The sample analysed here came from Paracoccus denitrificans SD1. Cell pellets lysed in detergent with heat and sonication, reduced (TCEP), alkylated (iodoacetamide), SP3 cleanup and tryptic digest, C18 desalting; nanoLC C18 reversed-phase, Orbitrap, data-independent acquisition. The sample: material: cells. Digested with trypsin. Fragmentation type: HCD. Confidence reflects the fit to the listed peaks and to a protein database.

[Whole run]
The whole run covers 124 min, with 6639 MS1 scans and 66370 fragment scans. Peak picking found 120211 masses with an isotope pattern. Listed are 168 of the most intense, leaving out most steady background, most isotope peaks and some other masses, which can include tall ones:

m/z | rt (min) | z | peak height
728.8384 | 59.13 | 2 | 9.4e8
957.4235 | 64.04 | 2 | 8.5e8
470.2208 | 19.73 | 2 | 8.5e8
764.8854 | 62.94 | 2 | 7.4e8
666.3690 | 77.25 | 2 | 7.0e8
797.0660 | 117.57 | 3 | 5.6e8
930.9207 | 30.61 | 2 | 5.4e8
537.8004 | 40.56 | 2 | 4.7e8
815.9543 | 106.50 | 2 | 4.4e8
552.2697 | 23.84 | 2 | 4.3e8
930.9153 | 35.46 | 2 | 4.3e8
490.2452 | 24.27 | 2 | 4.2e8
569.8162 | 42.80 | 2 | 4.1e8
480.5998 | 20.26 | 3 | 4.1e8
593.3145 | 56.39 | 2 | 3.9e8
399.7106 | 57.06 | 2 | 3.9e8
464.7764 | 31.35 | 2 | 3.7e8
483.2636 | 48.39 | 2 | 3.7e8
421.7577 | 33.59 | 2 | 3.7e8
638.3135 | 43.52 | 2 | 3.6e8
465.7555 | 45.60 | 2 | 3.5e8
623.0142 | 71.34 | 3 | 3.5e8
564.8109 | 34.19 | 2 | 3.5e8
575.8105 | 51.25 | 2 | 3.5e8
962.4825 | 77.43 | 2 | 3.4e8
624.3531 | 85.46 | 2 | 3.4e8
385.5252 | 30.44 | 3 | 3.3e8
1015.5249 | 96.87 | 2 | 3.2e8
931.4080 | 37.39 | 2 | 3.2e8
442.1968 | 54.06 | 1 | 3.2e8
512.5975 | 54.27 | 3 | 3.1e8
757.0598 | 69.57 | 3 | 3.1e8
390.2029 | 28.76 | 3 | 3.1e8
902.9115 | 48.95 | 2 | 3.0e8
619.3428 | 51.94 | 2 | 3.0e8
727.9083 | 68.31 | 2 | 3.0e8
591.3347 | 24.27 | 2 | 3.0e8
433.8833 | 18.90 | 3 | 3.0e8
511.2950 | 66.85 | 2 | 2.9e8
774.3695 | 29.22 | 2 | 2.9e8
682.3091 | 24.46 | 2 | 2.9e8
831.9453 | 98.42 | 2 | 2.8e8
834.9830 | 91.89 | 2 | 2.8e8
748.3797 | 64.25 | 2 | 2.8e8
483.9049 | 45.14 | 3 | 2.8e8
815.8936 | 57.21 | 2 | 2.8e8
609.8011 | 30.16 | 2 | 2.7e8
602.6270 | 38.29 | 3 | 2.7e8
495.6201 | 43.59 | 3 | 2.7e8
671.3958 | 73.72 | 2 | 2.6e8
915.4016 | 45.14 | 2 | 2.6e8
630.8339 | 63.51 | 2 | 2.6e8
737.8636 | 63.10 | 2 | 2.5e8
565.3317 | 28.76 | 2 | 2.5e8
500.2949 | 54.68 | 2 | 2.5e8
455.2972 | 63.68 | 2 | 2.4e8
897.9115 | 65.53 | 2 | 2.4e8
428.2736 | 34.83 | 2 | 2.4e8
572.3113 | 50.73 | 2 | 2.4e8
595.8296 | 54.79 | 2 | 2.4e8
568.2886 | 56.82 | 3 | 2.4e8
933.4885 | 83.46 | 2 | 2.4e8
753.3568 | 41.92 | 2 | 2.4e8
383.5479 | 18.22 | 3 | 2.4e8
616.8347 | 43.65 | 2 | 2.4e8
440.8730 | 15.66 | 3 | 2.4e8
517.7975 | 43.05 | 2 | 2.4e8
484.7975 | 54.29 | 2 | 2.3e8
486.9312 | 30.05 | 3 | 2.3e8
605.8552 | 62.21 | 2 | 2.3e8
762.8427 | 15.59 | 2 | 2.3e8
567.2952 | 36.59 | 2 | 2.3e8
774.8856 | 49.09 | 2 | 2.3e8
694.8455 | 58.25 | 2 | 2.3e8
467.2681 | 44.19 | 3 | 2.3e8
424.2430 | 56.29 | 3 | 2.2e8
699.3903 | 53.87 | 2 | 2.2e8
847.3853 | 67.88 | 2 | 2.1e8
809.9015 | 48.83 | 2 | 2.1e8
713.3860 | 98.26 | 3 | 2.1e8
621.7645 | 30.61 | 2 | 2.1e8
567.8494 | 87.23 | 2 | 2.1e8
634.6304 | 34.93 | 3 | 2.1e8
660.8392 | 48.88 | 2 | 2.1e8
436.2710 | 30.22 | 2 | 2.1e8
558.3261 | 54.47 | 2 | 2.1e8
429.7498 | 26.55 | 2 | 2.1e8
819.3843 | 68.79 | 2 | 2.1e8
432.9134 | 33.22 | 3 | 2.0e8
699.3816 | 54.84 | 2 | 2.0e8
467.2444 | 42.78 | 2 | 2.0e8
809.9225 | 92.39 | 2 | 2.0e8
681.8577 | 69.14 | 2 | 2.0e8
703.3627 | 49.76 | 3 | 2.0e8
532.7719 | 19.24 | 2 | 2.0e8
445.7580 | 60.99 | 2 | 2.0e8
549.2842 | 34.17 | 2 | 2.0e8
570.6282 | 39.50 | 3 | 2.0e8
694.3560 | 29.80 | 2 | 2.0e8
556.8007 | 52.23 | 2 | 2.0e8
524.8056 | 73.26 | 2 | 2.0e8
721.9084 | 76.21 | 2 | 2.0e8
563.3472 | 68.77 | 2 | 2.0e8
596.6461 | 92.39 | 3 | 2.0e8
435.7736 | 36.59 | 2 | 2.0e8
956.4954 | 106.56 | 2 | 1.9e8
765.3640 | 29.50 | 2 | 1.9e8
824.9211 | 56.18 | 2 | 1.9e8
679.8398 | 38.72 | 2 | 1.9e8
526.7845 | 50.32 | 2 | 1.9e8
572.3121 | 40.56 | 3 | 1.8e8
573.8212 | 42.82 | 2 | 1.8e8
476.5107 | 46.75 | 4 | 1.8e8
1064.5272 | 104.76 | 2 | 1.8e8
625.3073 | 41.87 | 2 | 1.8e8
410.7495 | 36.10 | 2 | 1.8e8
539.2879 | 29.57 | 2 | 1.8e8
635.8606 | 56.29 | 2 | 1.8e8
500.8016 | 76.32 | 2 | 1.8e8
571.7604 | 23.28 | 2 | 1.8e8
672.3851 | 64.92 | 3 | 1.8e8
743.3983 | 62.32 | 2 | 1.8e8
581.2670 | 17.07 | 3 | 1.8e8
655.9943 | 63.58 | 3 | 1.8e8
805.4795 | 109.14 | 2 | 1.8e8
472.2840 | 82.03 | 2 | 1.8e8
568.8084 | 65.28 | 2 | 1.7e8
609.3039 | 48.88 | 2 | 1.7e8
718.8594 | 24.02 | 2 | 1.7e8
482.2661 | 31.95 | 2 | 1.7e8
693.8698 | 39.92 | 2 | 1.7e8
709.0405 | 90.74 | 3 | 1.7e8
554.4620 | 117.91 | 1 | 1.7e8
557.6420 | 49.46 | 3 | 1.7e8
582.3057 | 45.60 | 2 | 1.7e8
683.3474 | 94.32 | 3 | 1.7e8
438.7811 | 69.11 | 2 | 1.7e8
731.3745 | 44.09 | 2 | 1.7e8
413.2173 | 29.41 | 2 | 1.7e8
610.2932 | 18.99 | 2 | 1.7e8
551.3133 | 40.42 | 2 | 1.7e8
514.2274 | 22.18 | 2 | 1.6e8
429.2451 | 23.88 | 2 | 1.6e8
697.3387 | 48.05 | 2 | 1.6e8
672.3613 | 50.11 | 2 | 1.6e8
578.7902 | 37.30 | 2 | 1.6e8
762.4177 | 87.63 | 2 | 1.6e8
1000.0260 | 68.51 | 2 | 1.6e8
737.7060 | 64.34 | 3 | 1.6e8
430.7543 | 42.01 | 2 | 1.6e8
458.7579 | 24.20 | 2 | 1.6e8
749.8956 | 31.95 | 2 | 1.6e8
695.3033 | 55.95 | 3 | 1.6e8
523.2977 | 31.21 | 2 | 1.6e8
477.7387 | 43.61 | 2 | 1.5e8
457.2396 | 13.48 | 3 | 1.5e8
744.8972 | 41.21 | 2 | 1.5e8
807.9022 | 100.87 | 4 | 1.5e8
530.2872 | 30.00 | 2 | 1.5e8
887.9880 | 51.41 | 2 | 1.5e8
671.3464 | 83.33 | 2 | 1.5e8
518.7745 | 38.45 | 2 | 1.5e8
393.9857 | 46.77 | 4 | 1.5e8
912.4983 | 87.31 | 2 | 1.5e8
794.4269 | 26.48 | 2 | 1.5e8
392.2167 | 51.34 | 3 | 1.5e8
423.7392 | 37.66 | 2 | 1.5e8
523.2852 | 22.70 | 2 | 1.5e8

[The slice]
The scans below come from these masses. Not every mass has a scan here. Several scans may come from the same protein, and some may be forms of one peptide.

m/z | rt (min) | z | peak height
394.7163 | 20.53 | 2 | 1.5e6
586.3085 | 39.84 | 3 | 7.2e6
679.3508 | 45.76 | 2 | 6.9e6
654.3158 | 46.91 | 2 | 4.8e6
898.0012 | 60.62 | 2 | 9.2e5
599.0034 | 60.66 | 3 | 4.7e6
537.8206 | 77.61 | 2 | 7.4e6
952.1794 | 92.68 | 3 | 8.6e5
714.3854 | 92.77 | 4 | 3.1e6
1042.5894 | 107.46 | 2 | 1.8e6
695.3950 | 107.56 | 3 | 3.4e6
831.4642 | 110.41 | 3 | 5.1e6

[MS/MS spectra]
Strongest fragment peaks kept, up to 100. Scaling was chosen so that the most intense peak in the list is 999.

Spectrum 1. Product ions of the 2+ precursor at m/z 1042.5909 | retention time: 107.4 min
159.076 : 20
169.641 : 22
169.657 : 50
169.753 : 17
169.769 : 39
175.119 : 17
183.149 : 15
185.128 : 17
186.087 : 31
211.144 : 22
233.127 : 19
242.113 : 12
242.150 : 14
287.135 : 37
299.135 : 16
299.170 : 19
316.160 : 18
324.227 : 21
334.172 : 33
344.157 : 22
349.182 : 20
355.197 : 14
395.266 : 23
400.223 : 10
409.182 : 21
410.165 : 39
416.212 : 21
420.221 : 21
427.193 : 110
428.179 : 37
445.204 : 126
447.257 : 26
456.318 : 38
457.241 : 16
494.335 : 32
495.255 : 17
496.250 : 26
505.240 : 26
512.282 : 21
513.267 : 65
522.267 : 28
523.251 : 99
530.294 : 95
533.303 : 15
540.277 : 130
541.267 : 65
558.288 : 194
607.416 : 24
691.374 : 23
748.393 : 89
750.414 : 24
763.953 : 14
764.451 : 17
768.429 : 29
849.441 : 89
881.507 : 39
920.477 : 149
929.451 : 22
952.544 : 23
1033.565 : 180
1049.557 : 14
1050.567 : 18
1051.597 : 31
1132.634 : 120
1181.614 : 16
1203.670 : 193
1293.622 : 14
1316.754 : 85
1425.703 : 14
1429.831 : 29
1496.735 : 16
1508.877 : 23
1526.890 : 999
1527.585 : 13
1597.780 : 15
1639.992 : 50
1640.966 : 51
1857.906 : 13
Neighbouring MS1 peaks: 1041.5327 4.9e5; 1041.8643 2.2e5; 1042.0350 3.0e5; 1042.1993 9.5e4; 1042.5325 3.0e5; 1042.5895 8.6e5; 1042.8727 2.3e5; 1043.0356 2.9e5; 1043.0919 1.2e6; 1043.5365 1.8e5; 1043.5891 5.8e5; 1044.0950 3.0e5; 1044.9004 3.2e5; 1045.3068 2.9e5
Likeliest peptide: TGTGQIPLLAVLATGGTIASSR (0.99)
Explained peaks: 175.119 [y(1)] | 349.182 [y(3)] | 420.221 [y(4)] | 533.303 [y(5)] | 691.374 [y(7)] | 748.393 [y(8)] | 849.441 [y(9)] | 920.477 [y(10)] | 1033.565 [y(11)] | 1132.634 [y(12)] | 1203.670 [y(13)] | 1316.754 [y(14)] | 1429.831 [y(15)] | 1526.890 [y(16)] | 763.953 [y(16)++] | 159.076 [b(2)] | 445.204 [b(5)] | 558.288 [b(6)] | 768.429 [b(8)] | 881.507 [b(9)] | 952.544 [b(10)] | 1508.877 [y(16)-H2O] | 242.113 [b(3)-H2O] | 299.135 [b(4)-H2O] | 427.193 [b(5)-H2O] | 428.179 [b(5)-NH3] | 540.277 [b(6)-H2O] | 541.267 [b(6)-NH3] | 750.414 [b(8)-H2O] | 530.294 [a(6)] | 183.149 [int(IP-CO)] | 185.128 [int(LA)] | 186.087 [int(GQ)] | 211.144 [int(IP)] | 242.150 [int(QI)] | 287.135 [int(TGQ)] | 299.170 [int(GQI)] | 324.227 [int(IPL)] | 344.157 [int(GTGQ)] | 395.266 [int(PLLA)] | 494.335 [int(PLLAV)] | 607.416 [int(PLLAVL)] | 764.451 [y(16)++ iso1]

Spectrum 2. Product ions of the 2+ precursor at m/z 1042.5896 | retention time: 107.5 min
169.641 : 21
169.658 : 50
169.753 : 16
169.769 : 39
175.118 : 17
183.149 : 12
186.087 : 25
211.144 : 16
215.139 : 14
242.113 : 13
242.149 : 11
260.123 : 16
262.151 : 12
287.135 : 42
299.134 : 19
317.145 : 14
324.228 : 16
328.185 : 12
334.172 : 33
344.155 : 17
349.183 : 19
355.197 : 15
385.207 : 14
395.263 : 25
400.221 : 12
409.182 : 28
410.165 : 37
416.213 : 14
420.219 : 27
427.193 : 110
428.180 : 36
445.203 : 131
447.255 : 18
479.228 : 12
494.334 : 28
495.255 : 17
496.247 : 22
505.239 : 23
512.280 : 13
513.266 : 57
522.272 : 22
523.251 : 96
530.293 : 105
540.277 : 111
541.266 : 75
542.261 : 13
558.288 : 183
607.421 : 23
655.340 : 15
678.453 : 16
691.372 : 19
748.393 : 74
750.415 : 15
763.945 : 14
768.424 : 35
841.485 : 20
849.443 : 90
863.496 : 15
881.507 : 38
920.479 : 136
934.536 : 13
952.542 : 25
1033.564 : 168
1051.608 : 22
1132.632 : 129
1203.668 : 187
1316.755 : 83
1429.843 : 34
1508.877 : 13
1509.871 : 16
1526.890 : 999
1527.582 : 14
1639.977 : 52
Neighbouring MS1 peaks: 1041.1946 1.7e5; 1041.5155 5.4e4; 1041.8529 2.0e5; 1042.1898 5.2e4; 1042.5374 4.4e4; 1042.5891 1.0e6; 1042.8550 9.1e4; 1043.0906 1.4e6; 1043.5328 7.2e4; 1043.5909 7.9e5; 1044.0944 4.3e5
Same precursor as scan 1 and at about the same time. The peaks in common include that scan's y(10), y(11), y(12), y(13), y(14), y(15), y(16) and y(16)++.
Likeliest peptide: TGTGQIPLLAVLATGGTIASSR (0.99)
Explained peaks: 175.118 [y(1)] | 262.151 [y(2)] | 349.183 [y(3)] | 420.219 [y(4)] | 691.372 [y(7)] | 748.393 [y(8)] | 849.443 [y(9)] | 920.479 [y(10)] | 1033.564 [y(11)] | 1132.632 [y(12)] | 1203.668 [y(13)] | 1316.755 [y(14)] | 1429.843 [y(15)] | 1526.890 [y(16)] | 763.945 [y(16)++] | 1639.977 [y(17)] | 260.123 [b(3)] | 317.145 [b(4)] | 445.203 [b(5)] | 558.288 [b(6)] | 655.340 [b(7)] | 768.424 [b(8)] | 881.507 [b(9)] | 952.542 [b(10)] | 1051.608 [b(11)] | 1508.877 [y(16)-H2O] | 1509.871 [y(16)-NH3] | 242.113 [b(3)-H2O] | 299.134 [b(4)-H2O] | 427.193 [b(5)-H2O] | 428.180 [b(5)-NH3] | 540.277 [b(6)-H2O] | 541.266 [b(6)-NH3] | 750.415 [b(8)-H2O] | 863.496 [b(9)-H2O] | 934.536 [b(10)-H2O] | 530.293 [a(6)] | 183.149 [int(IP-CO)] | 186.087 [int(GQ)] | 211.144 [int(IP)] | 215.139 [int(TI)] | 242.149 [int(QI)] | 287.135 [int(TGQ)] | 324.228 [int(IPL)] | 344.155 [int(GTGQ)] | 395.263 [int(PLLA)] | 400.221 [int(TGQI)] | 494.334 [int(PLLAV)] | 607.421 [int(PLLAVL)]

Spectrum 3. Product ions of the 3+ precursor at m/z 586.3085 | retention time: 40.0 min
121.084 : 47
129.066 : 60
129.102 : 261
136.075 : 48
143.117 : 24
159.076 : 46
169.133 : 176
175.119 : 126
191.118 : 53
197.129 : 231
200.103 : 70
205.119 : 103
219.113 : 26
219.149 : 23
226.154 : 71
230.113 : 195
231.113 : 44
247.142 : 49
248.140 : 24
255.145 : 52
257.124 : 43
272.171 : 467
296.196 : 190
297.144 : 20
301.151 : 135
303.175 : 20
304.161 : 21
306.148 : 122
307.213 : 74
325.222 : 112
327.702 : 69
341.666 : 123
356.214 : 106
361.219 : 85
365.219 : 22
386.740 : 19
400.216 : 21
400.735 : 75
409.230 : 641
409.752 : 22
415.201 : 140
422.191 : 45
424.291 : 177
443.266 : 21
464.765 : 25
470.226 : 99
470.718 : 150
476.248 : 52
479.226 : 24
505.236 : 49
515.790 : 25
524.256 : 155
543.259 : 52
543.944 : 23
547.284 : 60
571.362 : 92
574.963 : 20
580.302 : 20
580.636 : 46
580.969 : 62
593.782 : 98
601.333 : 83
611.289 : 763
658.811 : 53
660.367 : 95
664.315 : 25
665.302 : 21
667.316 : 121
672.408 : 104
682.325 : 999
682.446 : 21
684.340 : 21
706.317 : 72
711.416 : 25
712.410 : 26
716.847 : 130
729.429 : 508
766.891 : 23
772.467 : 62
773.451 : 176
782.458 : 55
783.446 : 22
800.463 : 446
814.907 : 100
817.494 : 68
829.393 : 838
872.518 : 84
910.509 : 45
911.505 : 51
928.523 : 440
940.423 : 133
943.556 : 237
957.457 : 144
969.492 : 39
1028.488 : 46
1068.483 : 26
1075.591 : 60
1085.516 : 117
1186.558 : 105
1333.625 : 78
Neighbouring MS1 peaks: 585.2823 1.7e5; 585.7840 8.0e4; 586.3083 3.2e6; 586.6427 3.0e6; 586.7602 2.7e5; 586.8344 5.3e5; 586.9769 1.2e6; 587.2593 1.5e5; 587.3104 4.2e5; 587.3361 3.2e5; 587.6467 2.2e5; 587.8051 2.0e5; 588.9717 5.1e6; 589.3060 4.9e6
Likeliest peptide: KPVVFTGAQFASDHPR (0.99)
Explained peaks: 175.119 [y(1)] | 272.171 [y(2)] | 409.230 [y(3)] | 205.119 [y(3)++] | 524.256 [y(4)] | 611.289 [y(5)] | 306.148 [y(5)++] | 682.325 [y(6)] | 341.666 [y(6)++] | 829.393 [y(7)] | 415.201 [y(7)++] | 957.457 [y(8)] | 479.226 [y(8)++] | 1028.488 [y(9)] | 1085.516 [y(10)] | 543.259 [y(10)++] | 1186.558 [y(11)] | 593.782 [y(11)++] | 1333.625 [y(12)] | 667.316 [y(12)++] | 716.847 [y(13)++] | 814.907 [y(15)++] | 226.154 [b(2)] | 325.222 [b(3)] | 424.291 [b(4)] | 571.362 [b(5)] | 672.408 [b(6)] | 729.429 [b(7)] | 365.219 [b(7)++] | 800.463 [b(8)] | 400.735 [b(8)++] | 928.523 [b(9)] | 464.765 [b(9)++] | 1075.591 [b(10)] | 255.145 [y(2)-NH3] | 297.144 [y(5)-H2O++] | 664.315 [y(6)-H2O] | 665.302 [y(6)-NH3] | 940.423 [y(8)-NH3] | 470.226 [y(8)-H2O++] | 470.718 [y(8)-NH3++] | 1068.483 [y(10)-NH3] | 307.213 [b(3)-H2O] | 327.702 [b(6)-H2O++] | 711.416 [b(7)-H2O] | 356.214 [b(7)-H2O++] | 782.458 [b(8)-H2O] | 910.509 [b(9)-H2O] | 911.505 [b(9)-NH3] | 772.467 [a(8)] | 580.302 [prec-H2O+++] | 580.636 [prec-NH3+++] | 129.066 [int(GA)] | 159.076 [int(TG)] | 169.133 [int(PV-CO)] | 191.118 [int(FA-CO)] | 197.129 [int(PV)] | 200.103 [int(AQ)] | 219.113 [int(FA)] | 219.149 [int(VF-CO)] | 230.113 [int(TGA)] | 247.142 [int(VF)] | 257.124 [int(GAQ)] | 296.196 [int(PVV)] | 443.266 [int(PVVF)] | 601.333 [int(PVVFTG)] | 580.969 [prec-NH3+++ iso1]

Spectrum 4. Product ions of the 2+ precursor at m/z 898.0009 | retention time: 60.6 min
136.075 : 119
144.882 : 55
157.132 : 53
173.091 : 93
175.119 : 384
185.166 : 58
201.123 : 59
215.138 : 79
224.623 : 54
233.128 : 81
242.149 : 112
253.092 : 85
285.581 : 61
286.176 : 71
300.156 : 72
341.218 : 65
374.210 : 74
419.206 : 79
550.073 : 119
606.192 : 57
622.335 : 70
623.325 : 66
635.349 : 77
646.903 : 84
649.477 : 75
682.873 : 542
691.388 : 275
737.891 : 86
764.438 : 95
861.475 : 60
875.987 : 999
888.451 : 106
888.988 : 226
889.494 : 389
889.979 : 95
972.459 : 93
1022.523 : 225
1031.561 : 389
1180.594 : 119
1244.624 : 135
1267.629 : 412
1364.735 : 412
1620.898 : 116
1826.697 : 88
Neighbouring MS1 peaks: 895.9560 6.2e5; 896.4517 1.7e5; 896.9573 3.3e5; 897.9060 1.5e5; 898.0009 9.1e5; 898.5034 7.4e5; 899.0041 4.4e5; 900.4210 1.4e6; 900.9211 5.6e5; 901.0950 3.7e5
Likeliest peptide: TALQPPRPGGVTLAFGGR (0.90)
Explained peaks: 175.119 [y(1)] | 1031.561 [y(11)] | 691.388 [y(14)++] | 173.091 [b(2)] | 286.176 [b(3)] | 764.438 [b(7)] | 419.206 [y(4)-NH3] | 1364.735 [y(14)-NH3] | 682.873 [y(14)-NH3++] | 888.988 [prec-H2O++] | 889.494 [prec-NH3++] | 201.123 [int(VT)] | 215.138 [int(TL)] | 242.149 [int(LQ)]

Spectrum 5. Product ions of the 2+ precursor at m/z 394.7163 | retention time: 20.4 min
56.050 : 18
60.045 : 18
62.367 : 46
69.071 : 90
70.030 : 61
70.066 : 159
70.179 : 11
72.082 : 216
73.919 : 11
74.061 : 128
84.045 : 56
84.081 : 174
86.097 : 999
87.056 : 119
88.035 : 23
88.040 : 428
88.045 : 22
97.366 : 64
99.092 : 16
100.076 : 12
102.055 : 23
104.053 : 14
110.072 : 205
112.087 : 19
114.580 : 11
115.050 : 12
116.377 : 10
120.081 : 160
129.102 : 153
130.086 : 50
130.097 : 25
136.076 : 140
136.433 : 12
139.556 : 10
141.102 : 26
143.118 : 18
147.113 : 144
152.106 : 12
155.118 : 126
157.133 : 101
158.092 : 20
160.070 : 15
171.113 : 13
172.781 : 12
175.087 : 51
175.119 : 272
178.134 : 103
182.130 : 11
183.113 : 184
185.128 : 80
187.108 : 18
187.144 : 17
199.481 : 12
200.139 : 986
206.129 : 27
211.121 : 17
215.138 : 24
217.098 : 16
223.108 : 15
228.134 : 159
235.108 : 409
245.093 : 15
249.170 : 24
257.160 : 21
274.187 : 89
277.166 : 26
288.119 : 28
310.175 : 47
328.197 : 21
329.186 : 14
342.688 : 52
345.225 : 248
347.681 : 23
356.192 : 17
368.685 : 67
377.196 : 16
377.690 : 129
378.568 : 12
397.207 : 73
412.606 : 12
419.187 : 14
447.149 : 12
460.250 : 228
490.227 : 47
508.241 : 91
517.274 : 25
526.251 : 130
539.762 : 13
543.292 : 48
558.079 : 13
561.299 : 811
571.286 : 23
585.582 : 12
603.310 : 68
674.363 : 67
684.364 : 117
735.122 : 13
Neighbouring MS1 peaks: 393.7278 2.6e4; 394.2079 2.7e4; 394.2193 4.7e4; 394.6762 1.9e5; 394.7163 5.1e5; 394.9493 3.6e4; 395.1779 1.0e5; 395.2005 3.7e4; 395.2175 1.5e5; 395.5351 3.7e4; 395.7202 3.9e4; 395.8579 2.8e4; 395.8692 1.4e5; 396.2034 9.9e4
Likeliest peptide: NLTDAVR (0.99)
Explained peaks: 175.119 [y(1)] | 274.187 [y(2)] | 345.225 [y(3)] | 460.250 [y(4)] | 561.299 [y(5)] | 228.134 [b(2)] | 158.092 [y(1)-NH3] | 257.160 [y(2)-NH3] | 328.197 [y(3)-NH3] | 543.292 [y(5)-H2O] | 87.056 [a(1)] | 200.139 [a(2)] | 143.118 [int(AV-CO)] | 171.113 [int(AV)] | 187.144 [int(LT-CO)] | 215.138 [int(LT)] | 288.119 [int(TDA)] | 72.082 [imm(V)] | 74.061 [imm(T)] | 86.097 [imm(L/I)] | 88.040 [imm(D)] | 112.087 [imm(R-NH3)]

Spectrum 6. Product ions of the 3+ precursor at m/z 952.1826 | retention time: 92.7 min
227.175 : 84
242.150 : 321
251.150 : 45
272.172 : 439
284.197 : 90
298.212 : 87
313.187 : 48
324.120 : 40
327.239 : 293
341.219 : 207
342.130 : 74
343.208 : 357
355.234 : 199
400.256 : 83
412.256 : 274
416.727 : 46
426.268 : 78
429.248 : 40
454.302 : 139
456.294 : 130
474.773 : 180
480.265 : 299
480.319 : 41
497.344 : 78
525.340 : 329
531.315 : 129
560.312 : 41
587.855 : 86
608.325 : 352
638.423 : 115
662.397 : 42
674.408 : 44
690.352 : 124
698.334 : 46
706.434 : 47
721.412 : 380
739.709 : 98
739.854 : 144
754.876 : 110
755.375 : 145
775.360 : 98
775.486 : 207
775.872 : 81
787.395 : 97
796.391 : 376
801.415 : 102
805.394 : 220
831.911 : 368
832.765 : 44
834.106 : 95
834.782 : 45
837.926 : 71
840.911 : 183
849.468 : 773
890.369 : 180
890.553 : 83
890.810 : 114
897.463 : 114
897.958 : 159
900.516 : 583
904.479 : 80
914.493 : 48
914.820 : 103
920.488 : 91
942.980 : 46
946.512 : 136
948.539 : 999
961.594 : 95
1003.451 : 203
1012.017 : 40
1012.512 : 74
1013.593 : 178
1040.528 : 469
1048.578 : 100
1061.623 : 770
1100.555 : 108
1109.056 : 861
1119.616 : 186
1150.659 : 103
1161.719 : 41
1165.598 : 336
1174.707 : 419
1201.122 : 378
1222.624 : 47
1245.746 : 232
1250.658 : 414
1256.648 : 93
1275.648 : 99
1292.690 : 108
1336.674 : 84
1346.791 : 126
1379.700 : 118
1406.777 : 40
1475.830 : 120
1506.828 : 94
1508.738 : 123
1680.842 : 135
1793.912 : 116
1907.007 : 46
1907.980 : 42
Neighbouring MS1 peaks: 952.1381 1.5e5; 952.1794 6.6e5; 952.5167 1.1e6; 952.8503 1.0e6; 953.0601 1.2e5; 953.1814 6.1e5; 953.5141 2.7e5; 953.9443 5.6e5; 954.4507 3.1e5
Likeliest peptide: IAGIVALHGTDAMEETALLVQLQHAPR (0.99)
Explained peaks: 272.172 [y(2)] | 343.208 [y(3)] | 480.265 [y(4)] | 608.325 [y(5)] | 721.412 [y(6)] | 849.468 [y(7)] | 948.539 [y(8)] | 474.773 [y(8)++] | 1061.623 [y(9)] | 531.315 [y(9)++] | 1174.707 [y(10)] | 587.855 [y(10)++] | 1245.746 [y(11)] | 1346.791 [y(12)] | 1475.830 [y(13)] | 1012.017 [y(18)++] | 1040.528 [y(19)++] | 1109.056 [y(20)++] | 1165.598 [y(21)++] | 1201.122 [y(22)++] | 890.810 [y(25)+++] | 242.150 [b(3)] | 355.234 [b(4)] | 454.302 [b(5)] | 525.340 [b(6)] | 638.423 [b(7)] | 775.486 [b(8)] | 1048.578 [b(11)] | 1119.616 [b(12)] | 560.312 [b(12)++] | 1250.658 [b(13)] | 1379.700 [b(14)] | 690.352 [b(14)++] | 1508.738 [b(15)] | 754.876 [b(15)++] | 805.394 [b(16)++] | 1680.842 [b(17)] | 840.911 [b(17)++] | 1793.912 [b(18)] | 897.463 [b(18)++] | 1907.007 [b(19)] | 416.727 [y(7)-NH3++] | 1100.555 [y(20)-NH3++] | 796.391 [b(16)-H2O++] | 831.911 [b(17)-H2O++] | 327.239 [a(4)] | 497.344 [a(6)] | 946.512 [prec-NH3+++] | 227.175 [int(LL)] | 251.150 [int(LH)] | 284.197 [int(IVA)] | 298.212 [int(ALL)] | 341.219 [int(LVQ)] | 755.375 [b(15)++ iso1] | 897.958 [b(18)++ iso1] | 1012.512 [y(18)++ iso1]

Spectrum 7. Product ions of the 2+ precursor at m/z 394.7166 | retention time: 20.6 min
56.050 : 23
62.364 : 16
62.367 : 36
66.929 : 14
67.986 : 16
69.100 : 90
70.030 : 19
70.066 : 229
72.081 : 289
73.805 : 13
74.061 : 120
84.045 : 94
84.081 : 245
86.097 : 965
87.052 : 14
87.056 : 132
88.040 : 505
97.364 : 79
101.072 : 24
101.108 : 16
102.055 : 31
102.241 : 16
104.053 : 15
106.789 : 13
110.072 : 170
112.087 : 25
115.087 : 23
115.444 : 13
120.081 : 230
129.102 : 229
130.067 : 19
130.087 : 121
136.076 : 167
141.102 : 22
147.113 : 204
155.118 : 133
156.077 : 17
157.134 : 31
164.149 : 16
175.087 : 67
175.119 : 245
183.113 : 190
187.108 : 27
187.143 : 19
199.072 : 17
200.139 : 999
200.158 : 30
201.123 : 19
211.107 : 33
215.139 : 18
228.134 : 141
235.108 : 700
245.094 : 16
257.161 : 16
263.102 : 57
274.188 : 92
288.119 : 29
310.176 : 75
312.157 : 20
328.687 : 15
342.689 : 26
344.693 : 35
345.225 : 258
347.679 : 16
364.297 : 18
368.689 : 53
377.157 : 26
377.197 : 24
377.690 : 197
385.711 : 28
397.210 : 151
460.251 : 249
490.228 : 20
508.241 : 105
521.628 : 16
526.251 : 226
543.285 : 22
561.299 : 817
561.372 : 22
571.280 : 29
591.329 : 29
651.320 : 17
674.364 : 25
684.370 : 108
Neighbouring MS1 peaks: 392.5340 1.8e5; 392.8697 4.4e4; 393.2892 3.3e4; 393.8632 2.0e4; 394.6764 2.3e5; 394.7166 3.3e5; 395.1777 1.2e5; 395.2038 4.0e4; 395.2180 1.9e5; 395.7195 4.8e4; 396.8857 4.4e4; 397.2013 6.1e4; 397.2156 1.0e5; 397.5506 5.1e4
The same precursor as scan 5 and at about the same time. The peaks in common include that scan's b(2), y(1), y(2), y(3), y(4) and y(5).
Likeliest peptide: NLTDAVR (0.98)
Explained peaks: 175.119 [y(1)] | 274.188 [y(2)] | 345.225 [y(3)] | 460.251 [y(4)] | 561.299 [y(5)] | 228.134 [b(2)] | 257.161 [y(2)-NH3] | 543.285 [y(5)-H2O] | 328.687 [y(6)-H2O++] | 211.107 [b(2)-NH3] | 312.157 [b(3)-NH3] | 87.056 [a(1)] | 200.139 [a(2)] | 385.711 [prec-H2O++] | 187.143 [int(LT-CO)] | 215.139 [int(LT)] | 288.119 [int(TDA)] | 72.081 [imm(V)] | 74.061 [imm(T)] | 86.097 [imm(L/I)] | 88.040 [imm(D)] | 112.087 [imm(R-NH3)]

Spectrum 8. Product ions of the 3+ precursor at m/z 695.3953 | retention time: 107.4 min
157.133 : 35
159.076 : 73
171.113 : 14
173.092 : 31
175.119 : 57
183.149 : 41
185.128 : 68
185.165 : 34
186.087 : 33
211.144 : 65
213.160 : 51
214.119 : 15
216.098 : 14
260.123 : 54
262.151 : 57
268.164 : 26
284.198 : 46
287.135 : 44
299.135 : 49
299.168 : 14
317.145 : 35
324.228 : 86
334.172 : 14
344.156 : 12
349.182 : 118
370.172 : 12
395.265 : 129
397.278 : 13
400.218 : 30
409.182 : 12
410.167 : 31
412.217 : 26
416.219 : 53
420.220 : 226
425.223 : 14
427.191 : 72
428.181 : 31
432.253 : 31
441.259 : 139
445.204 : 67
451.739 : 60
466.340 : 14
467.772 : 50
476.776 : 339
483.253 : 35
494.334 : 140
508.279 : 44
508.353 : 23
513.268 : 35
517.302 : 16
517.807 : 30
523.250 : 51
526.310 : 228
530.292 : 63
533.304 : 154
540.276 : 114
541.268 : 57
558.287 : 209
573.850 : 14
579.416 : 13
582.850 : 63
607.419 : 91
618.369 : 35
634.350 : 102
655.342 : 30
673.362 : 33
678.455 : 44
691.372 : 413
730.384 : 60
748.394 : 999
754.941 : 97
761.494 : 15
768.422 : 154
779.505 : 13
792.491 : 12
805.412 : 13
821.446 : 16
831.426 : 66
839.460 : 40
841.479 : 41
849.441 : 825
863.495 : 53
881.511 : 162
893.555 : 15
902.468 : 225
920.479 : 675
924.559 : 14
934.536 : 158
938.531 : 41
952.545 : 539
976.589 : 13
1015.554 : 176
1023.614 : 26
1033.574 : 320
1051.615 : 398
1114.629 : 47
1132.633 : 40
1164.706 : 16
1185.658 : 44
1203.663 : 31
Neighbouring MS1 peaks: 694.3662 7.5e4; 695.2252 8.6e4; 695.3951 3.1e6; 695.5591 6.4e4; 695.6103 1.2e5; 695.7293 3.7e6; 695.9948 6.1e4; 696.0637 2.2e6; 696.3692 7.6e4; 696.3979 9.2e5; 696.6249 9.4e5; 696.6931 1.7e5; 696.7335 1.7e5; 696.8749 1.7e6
The same neutral mass as scan 2, in a different charge state and at about the same time. Recurring here: scan 2's y(3), y(4), y(7), y(8), y(9), y(10), y(12) and y(13).
Likeliest peptide: TGTGQIPLLAVLATGGTIASSR (0.99)
Explained peaks: 175.119 [y(1)] | 262.151 [y(2)] | 349.182 [y(3)] | 420.220 [y(4)] | 533.304 [y(5)] | 634.350 [y(6)] | 691.372 [y(7)] | 748.394 [y(8)] | 849.441 [y(9)] | 425.223 [y(9)++] | 920.479 [y(10)] | 1132.633 [y(12)] | 1203.663 [y(13)] | 159.076 [b(2)] | 260.123 [b(3)] | 317.145 [b(4)] | 445.204 [b(5)] | 558.287 [b(6)] | 655.342 [b(7)] | 768.422 [b(8)] | 881.511 [b(9)] | 952.545 [b(10)] | 1051.615 [b(11)] | 1164.706 [b(12)] | 673.362 [y(7)-H2O] | 730.384 [y(8)-H2O] | 831.426 [y(9)-H2O] | 416.219 [y(9)-H2O++] | 902.468 [y(10)-H2O] | 451.739 [y(10)-H2O++] | 1015.554 [y(11)-H2O] | 508.279 [y(11)-H2O++] | 1114.629 [y(12)-H2O] | 1185.658 [y(13)-H2O] | 754.941 [y(16)-H2O++] | 299.135 [b(4)-H2O] | 427.191 [b(5)-H2O] | 428.181 [b(5)-NH3] | 540.276 [b(6)-H2O] | 863.495 [b(9)-H2O] | 934.536 [b(10)-H2O] | 530.292 [a(6)] | 1023.614 [a(11)] | 157.133 [int(LA-CO)] | 171.113 [int(AV)] | 173.092 [int(AT)] | 183.149 [int(IP-CO)] | 185.128 [int(LA)] | 185.165 [int(VL-CO)] | 186.087 [int(GQ)] | 211.144 [int(IP)] | 213.160 [int(VL)] | 216.098 [int(GTG)] | 284.198 [int(LAV)] | 287.135 [int(TGQ)] | 299.168 [int(GQI)] | 324.228 [int(IPL)] | 344.156 [int(GTGQ)] | 395.265 [int(PLLA)] | 397.278 [int(LLAV)] | 400.218 [int(TGQI)] | 494.334 [int(PLLAV)] | 607.419 [int(PLLAVL)]

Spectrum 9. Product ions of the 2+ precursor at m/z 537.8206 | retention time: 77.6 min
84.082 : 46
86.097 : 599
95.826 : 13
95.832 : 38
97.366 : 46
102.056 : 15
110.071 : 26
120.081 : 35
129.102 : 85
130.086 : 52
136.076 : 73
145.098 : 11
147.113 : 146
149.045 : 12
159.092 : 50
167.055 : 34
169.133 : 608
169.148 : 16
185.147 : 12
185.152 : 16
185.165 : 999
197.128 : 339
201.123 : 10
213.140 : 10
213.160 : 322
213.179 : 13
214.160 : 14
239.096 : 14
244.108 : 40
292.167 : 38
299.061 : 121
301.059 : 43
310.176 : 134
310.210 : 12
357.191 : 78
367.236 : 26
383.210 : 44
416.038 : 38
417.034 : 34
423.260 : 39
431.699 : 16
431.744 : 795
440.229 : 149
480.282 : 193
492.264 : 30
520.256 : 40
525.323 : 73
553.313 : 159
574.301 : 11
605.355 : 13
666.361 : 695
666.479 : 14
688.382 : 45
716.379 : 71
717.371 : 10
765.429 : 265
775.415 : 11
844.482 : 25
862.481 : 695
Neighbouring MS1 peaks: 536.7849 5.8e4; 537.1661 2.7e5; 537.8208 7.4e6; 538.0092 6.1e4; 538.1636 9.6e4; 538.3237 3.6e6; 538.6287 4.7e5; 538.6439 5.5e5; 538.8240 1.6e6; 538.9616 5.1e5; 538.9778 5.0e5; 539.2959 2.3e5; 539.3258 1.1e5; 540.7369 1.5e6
Likeliest peptide: VLPVWGLYK (0.99)
Explained peaks: 147.113 [y(1)] | 310.176 [y(2)] | 423.260 [y(3)] | 480.282 [y(4)] | 666.361 [y(5)] | 765.429 [y(6)] | 862.481 [y(7)] | 431.744 [y(7)++] | 213.160 [b(2)] | 310.210 [b(3)] | 129.102 [y(1)-H2O] | 130.086 [y(1)-NH3] | 292.167 [y(2)-H2O] | 185.165 [a(2)] | 169.133 [int(PV-CO)] | 197.128 [int(PV)] | 244.108 [int(WG)] | 357.191 [int(WGL)] | 383.210 [int(PVW)] | 440.229 [int(PVWG)] | 520.256 [int(WGLY)] | 553.313 [int(PVWGL)] | 716.379 [int(PVWGLY)] | 84.082 [imm(K-NH3)] | 86.097 [imm(L/I)] | 136.076 [imm(Y)] | 159.092 [imm(W)]

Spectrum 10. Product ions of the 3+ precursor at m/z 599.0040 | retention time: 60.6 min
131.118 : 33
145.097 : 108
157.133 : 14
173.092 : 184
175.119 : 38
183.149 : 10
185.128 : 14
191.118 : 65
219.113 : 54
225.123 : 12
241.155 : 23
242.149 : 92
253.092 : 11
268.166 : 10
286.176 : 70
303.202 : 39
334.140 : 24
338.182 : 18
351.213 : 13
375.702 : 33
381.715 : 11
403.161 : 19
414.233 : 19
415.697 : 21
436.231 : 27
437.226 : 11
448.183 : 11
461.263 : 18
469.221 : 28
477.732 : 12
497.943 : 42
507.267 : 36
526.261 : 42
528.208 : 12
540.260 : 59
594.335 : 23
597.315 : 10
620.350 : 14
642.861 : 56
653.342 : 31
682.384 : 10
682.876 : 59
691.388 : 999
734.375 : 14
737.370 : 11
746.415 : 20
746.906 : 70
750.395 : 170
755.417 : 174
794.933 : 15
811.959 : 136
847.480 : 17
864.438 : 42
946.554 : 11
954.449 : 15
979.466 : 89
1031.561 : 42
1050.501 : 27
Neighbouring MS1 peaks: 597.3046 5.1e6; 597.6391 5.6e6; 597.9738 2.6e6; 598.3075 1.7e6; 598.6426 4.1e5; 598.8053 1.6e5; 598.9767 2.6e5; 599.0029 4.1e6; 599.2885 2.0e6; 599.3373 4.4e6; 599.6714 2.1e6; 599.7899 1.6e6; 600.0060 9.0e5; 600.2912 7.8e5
Same neutral mass as scan 4, at another charge and at about the same time. The peaks in common include that scan's b(2), b(3), y(1), y(11) and y(14)++.
Likeliest peptide: TALQPPRPGGVTLAFGGR (0.99)
Explained peaks: 175.119 [y(1)] | 436.231 [y(4)] | 507.267 [y(5)] | 620.350 [y(6)] | 1031.561 [y(11)] | 594.335 [y(12)++] | 642.861 [y(13)++] | 691.388 [y(14)++] | 755.417 [y(15)++] | 811.959 [y(16)++] | 847.480 [y(17)++] | 173.092 [b(2)] | 286.176 [b(3)] | 414.233 [b(4)] | 682.384 [y(14)-H2O++] | 682.876 [y(14)-NH3++] | 746.415 [y(15)-H2O++] | 746.906 [y(15)-NH3++] | 268.166 [b(3)-H2O] | 145.097 [a(2)] | 157.133 [int(AL-CO)] | 185.128 [int(AL)] | 191.118 [int(AF-CO)] | 219.113 [int(AF)] | 242.149 [int(LQ)] | 351.213 [int(PPR)]

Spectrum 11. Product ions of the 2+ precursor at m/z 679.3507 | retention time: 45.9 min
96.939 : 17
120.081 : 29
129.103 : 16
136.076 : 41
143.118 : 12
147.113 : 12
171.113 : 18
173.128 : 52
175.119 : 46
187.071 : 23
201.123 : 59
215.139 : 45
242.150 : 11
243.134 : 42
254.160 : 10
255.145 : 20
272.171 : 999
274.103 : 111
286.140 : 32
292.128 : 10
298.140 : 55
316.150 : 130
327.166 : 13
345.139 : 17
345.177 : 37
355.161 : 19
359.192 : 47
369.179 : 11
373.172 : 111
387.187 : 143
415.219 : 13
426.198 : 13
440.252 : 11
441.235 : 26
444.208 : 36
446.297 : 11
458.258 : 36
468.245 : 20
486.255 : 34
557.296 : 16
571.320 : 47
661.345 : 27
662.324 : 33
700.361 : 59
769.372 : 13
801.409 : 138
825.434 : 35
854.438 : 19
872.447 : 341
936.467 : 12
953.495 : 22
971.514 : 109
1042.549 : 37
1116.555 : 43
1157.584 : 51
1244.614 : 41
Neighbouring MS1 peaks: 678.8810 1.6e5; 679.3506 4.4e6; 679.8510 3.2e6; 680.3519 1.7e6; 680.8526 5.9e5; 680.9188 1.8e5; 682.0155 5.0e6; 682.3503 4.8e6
Likeliest peptide: ISDAVATELADPR (0.99)
Explained peaks: 175.119 [y(1)] | 272.171 [y(2)] | 571.320 [y(5)] | 700.361 [y(6)] | 801.409 [y(7)] | 872.447 [y(8)] | 1042.549 [y(10)] | 1157.584 [y(11)] | 1244.614 [y(12)] | 201.123 [b(2)] | 316.150 [b(3)] | 387.187 [b(4)] | 486.255 [b(5)] | 557.296 [b(6)] | 254.160 [y(2)-H2O] | 255.145 [y(2)-NH3] | 854.438 [y(8)-H2O] | 298.140 [b(3)-H2O] | 369.179 [b(4)-H2O] | 468.245 [b(5)-H2O] | 769.372 [b(8)-H2O] | 953.495 [b(10)-H2O] | 173.128 [a(2)] | 359.192 [a(4)] | 458.258 [a(5)] | 143.118 [int(AV-CO)] | 171.113 [int(AV)] | 187.071 [int(DA)] | 215.139 [int(EL-CO)] | 242.150 [int(AVA)] | 243.134 [int(EL)] | 274.103 [int(SDA)] | 286.140 [int(DAV)] | 373.172 [int(SDAV)] | 415.219 [int(ATEL)]

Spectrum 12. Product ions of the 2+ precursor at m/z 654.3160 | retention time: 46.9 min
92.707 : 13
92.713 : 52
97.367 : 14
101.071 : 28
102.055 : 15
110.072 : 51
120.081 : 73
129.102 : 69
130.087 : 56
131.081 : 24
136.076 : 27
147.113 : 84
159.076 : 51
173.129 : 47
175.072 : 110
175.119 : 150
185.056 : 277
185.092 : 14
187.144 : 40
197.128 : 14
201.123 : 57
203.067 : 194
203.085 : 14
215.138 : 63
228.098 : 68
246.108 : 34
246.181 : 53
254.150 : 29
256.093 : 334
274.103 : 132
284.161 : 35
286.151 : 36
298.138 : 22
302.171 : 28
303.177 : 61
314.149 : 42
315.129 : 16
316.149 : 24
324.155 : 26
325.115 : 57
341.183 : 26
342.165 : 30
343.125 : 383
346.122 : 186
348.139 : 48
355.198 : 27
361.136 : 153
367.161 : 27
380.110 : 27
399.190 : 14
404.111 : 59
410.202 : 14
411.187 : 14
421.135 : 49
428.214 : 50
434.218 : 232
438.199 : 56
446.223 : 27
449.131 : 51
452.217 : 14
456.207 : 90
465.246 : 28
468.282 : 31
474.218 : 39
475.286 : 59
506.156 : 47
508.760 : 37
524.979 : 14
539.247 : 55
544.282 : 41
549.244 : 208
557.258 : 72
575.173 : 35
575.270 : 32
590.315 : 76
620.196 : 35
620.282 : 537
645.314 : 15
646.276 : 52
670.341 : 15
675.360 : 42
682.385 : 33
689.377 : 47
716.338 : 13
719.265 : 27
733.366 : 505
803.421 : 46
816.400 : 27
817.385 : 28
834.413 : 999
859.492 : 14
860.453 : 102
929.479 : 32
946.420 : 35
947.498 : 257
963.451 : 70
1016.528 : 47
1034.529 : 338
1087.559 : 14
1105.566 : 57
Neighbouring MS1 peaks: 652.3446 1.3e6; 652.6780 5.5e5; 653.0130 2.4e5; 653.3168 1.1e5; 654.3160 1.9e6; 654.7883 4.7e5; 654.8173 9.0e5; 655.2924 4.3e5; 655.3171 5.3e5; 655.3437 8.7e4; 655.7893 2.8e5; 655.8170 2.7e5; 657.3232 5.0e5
Likeliest peptide: DSASLTLADMQR (0.99)
Explained peaks: 175.119 [y(1)] | 303.177 [y(2)] | 434.218 [y(3)] | 549.244 [y(4)] | 620.282 [y(5)] | 733.366 [y(6)] | 834.413 [y(7)] | 947.498 [y(8)] | 1034.529 [y(9)] | 1105.566 [y(10)] | 203.067 [b(2)] | 274.103 [b(3)] | 361.136 [b(4)] | 474.218 [b(5)] | 575.270 [b(6)] | 286.151 [y(2)-NH3] | 716.338 [y(6)-NH3] | 816.400 [y(7)-H2O] | 817.385 [y(7)-NH3] | 929.479 [y(8)-H2O] | 465.246 [y(8)-H2O++] | 1016.528 [y(9)-H2O] | 508.760 [y(9)-H2O++] | 1087.559 [y(10)-H2O] | 544.282 [y(10)-H2O++] | 185.056 [b(2)-H2O] | 256.093 [b(3)-H2O] | 343.125 [b(4)-H2O] | 456.207 [b(5)-H2O] | 557.258 [b(6)-H2O] | 670.341 [b(7)-H2O] | 175.072 [a(2)] | 246.108 [a(3)] | 446.223 [a(5)] | 645.314 [prec-H2O++] | 131.081 [int(SA-CO)] | 159.076 [int(SA)] | 173.129 [int(SL-CO)] | 187.144 [int(LT-CO)] | 197.128 [int(LT-H2O)] | 201.123 [int(SL)] | 215.138 [int(LT)] | 284.161 [int(SLT-H2O)] | 302.171 [int(SLT)] | 101.071 [imm(Q)]

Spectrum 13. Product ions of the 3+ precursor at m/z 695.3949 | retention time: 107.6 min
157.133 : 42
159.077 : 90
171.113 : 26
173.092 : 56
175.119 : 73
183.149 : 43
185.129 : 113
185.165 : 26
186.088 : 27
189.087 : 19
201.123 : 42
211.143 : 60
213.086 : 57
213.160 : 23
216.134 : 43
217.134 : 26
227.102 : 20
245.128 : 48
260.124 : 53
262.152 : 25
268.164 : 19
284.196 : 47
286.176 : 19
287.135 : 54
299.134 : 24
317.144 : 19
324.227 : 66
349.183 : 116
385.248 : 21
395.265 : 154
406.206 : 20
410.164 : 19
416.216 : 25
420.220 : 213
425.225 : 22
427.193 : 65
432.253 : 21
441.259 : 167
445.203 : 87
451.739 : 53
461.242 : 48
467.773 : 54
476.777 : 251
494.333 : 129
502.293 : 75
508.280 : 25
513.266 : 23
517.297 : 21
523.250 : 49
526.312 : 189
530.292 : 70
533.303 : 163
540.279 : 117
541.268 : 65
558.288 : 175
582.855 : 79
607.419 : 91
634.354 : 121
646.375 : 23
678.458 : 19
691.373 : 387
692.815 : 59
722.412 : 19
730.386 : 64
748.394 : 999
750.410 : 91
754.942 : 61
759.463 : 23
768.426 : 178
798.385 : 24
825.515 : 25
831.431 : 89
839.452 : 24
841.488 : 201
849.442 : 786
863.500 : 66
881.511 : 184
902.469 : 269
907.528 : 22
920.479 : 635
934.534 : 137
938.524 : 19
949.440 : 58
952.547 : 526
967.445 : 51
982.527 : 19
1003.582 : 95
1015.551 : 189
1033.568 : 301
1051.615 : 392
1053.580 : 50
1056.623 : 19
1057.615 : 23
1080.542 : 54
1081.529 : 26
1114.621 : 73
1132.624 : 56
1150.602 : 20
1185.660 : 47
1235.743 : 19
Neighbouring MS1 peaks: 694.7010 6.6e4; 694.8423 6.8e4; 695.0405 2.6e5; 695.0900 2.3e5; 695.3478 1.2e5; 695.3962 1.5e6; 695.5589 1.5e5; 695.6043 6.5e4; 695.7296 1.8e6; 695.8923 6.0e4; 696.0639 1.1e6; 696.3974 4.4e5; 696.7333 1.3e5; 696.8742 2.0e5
The same precursor as scan 8 and at about the same time. The peaks in common include scan 8's y(5), y(6), y(7), y(8), y(9), y(9)++, y(10) and y(12).
Likeliest peptide: TGTGQIPLLAVLATGGTIASSR (0.99)
Explained peaks: 175.119 [y(1)] | 262.152 [y(2)] | 349.183 [y(3)] | 420.220 [y(4)] | 533.303 [y(5)] | 634.354 [y(6)] | 691.373 [y(7)] | 748.394 [y(8)] | 849.442 [y(9)] | 425.225 [y(9)++] | 920.479 [y(10)] | 1033.568 [y(11)] | 1132.624 [y(12)] | 159.077 [b(2)] | 260.124 [b(3)] | 317.144 [b(4)] | 445.203 [b(5)] | 558.288 [b(6)] | 768.426 [b(8)] | 881.511 [b(9)] | 952.547 [b(10)] | 1051.615 [b(11)] | 1235.743 [b(13)] | 245.128 [y(2)-NH3] | 730.386 [y(8)-H2O] | 831.431 [y(9)-H2O] | 416.216 [y(9)-H2O++] | 902.469 [y(10)-H2O] | 451.739 [y(10)-H2O++] | 1015.551 [y(11)-H2O] | 508.280 [y(11)-H2O++] | 1114.621 [y(12)-H2O] | 1185.660 [y(13)-H2O] | 754.942 [y(16)-H2O++] | 299.134 [b(4)-H2O] | 427.193 [b(5)-H2O] | 540.279 [b(6)-H2O] | 750.410 [b(8)-H2O] | 863.500 [b(9)-H2O] | 934.534 [b(10)-H2O] | 530.292 [a(6)] | 157.133 [int(LA-CO)] | 171.113 [int(AV)] | 173.092 [int(AT)] | 183.149 [int(IP-CO)] | 185.129 [int(LA)] | 185.165 [int(VL-CO)] | 186.088 [int(GQ)] | 211.143 [int(IP)] | 213.160 [int(VL)] | 268.164 [int(LAT-H2O)] | 284.196 [int(LAV)] | 286.176 [int(LAT)] | 287.135 [int(TGQ)] | 324.227 [int(IPL)] | 395.265 [int(PLLA)] | 494.333 [int(PLLAV)] | 607.419 [int(PLLAVL)]

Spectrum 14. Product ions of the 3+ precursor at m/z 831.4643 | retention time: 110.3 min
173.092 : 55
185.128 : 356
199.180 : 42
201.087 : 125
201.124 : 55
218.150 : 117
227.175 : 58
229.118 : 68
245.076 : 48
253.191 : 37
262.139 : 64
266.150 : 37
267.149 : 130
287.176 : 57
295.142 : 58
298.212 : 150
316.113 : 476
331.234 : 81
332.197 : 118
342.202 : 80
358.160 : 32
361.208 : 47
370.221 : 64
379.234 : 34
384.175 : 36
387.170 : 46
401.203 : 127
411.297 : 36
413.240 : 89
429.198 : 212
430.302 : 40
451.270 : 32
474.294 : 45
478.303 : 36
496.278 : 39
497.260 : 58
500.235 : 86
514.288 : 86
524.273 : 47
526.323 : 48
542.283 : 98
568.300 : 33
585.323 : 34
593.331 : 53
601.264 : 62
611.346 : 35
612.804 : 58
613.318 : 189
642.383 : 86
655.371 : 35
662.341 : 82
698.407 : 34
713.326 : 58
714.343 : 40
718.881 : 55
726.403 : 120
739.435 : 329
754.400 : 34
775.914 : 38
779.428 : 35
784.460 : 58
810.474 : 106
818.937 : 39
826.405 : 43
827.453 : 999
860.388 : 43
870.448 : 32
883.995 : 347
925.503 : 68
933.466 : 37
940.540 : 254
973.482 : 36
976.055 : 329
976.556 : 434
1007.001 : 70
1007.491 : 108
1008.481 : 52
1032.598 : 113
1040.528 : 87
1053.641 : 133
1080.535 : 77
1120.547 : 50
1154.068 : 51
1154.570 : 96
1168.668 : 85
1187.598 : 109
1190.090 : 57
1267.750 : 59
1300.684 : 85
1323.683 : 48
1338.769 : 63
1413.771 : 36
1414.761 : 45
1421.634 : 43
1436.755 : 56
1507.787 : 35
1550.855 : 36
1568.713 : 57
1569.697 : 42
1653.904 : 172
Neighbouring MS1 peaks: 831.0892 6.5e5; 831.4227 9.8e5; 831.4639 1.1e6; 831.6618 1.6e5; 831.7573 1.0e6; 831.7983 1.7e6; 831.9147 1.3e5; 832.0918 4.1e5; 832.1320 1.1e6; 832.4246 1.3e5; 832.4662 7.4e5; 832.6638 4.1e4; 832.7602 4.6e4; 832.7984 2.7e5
Likeliest peptide: AEDLLALLPSMAVDLRPQEVLAK (0.99)
Explained peaks: 218.150 [y(2)] | 331.234 [y(3)] | 430.302 [y(4)] | 784.460 [y(7)] | 1053.641 [y(9)] | 1168.668 [y(10)] | 1338.769 [y(12)] | 1653.904 [y(15)] | 827.453 [y(15)++] | 883.995 [y(16)++] | 976.055 [y(18)++] | 1032.598 [y(19)++] | 201.087 [b(2)] | 316.113 [b(3)] | 429.198 [b(4)] | 542.283 [b(5)] | 613.318 [b(6)] | 726.403 [b(7)] | 201.124 [y(2)-NH3] | 818.937 [y(15)-NH3++] | 524.273 [b(5)-H2O] | 173.092 [a(2)] | 401.203 [a(4)] | 514.288 [a(5)] | 585.323 [a(6)] | 698.407 [a(7)] | 199.180 [int(LL-CO)] | 227.175 [int(LL)] | 229.118 [int(DL)] | 245.076 [int(ED)] | 298.212 [int(LLA)] | 342.202 [int(DLL)] | 358.160 [int(EDL)] | 387.170 [int(PSMA)] | 411.297 [int(LLAL)] | 413.240 [int(DLLA)] | 601.264 [int(PSMAVD)] | 976.556 [y(18)++ iso1]
Looks chimeric with: IAFFFDEAHLLFDDAPPALVDK (3+, m/z 831.09): 185.128 [b(2)] | 262.139 [y(2)] | 332.197 [b(3)] | 361.208 [y(3)] | 474.294 [y(4)] | 642.383 [y(6)] | 739.435 [y(7)] | 810.474 [y(8)] | 925.503 [y(9)] | 1040.528 [y(10)] | 1187.598 [y(11)] | 1300.684 [y(12)] | 1413.771 [y(13)]

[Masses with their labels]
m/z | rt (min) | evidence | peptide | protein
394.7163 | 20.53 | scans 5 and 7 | NLTDAVR | Asparaginase (A1B9W4)
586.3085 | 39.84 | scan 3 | KPVVFTGAQFASDHPR | Asparaginase (A1B9W4)
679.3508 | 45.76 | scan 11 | ISDAVATELADPR | Asparaginase (A1B9W4)
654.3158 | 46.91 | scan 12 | DSASLTLADMQR | Asparaginase (A1B9W4)
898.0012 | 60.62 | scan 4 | TALQPPRPGGVTLAFGGR | Asparaginase (A1B9W4)
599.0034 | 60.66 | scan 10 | TALQPPRPGGVTLAFGGR | Asparaginase (A1B9W4)
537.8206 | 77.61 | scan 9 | VLPVWGLYK | Asparaginase (A1B9W4)
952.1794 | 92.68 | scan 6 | IAGIVALHGTDAMEETALLVQLQHAPR | Asparaginase (A1B9W4)
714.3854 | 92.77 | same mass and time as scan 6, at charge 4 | IAGIVALHGTDAMEETALLVQLQHAPR | Asparaginase (A1B9W4)
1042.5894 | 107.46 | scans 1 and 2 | TGTGQIPLLAVLATGGTIASSR | Asparaginase (A1B9W4)
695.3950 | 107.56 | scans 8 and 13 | TGTGQIPLLAVLATGGTIASSR | Asparaginase (A1B9W4)
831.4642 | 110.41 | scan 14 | AEDLLALLPSMAVDLRPQEVLAK | Asparaginase (A1B9W4)

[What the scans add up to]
- Scans 1, 2, 3, 4, 5, 6, 7, 8, 9, 10, 11, 12, 13 and 14: 9 peptides of Asparaginase (Pden_4244, A1B9W4). These scans cover residues 10-31, 43-133 and 139-172 of its 327 residues.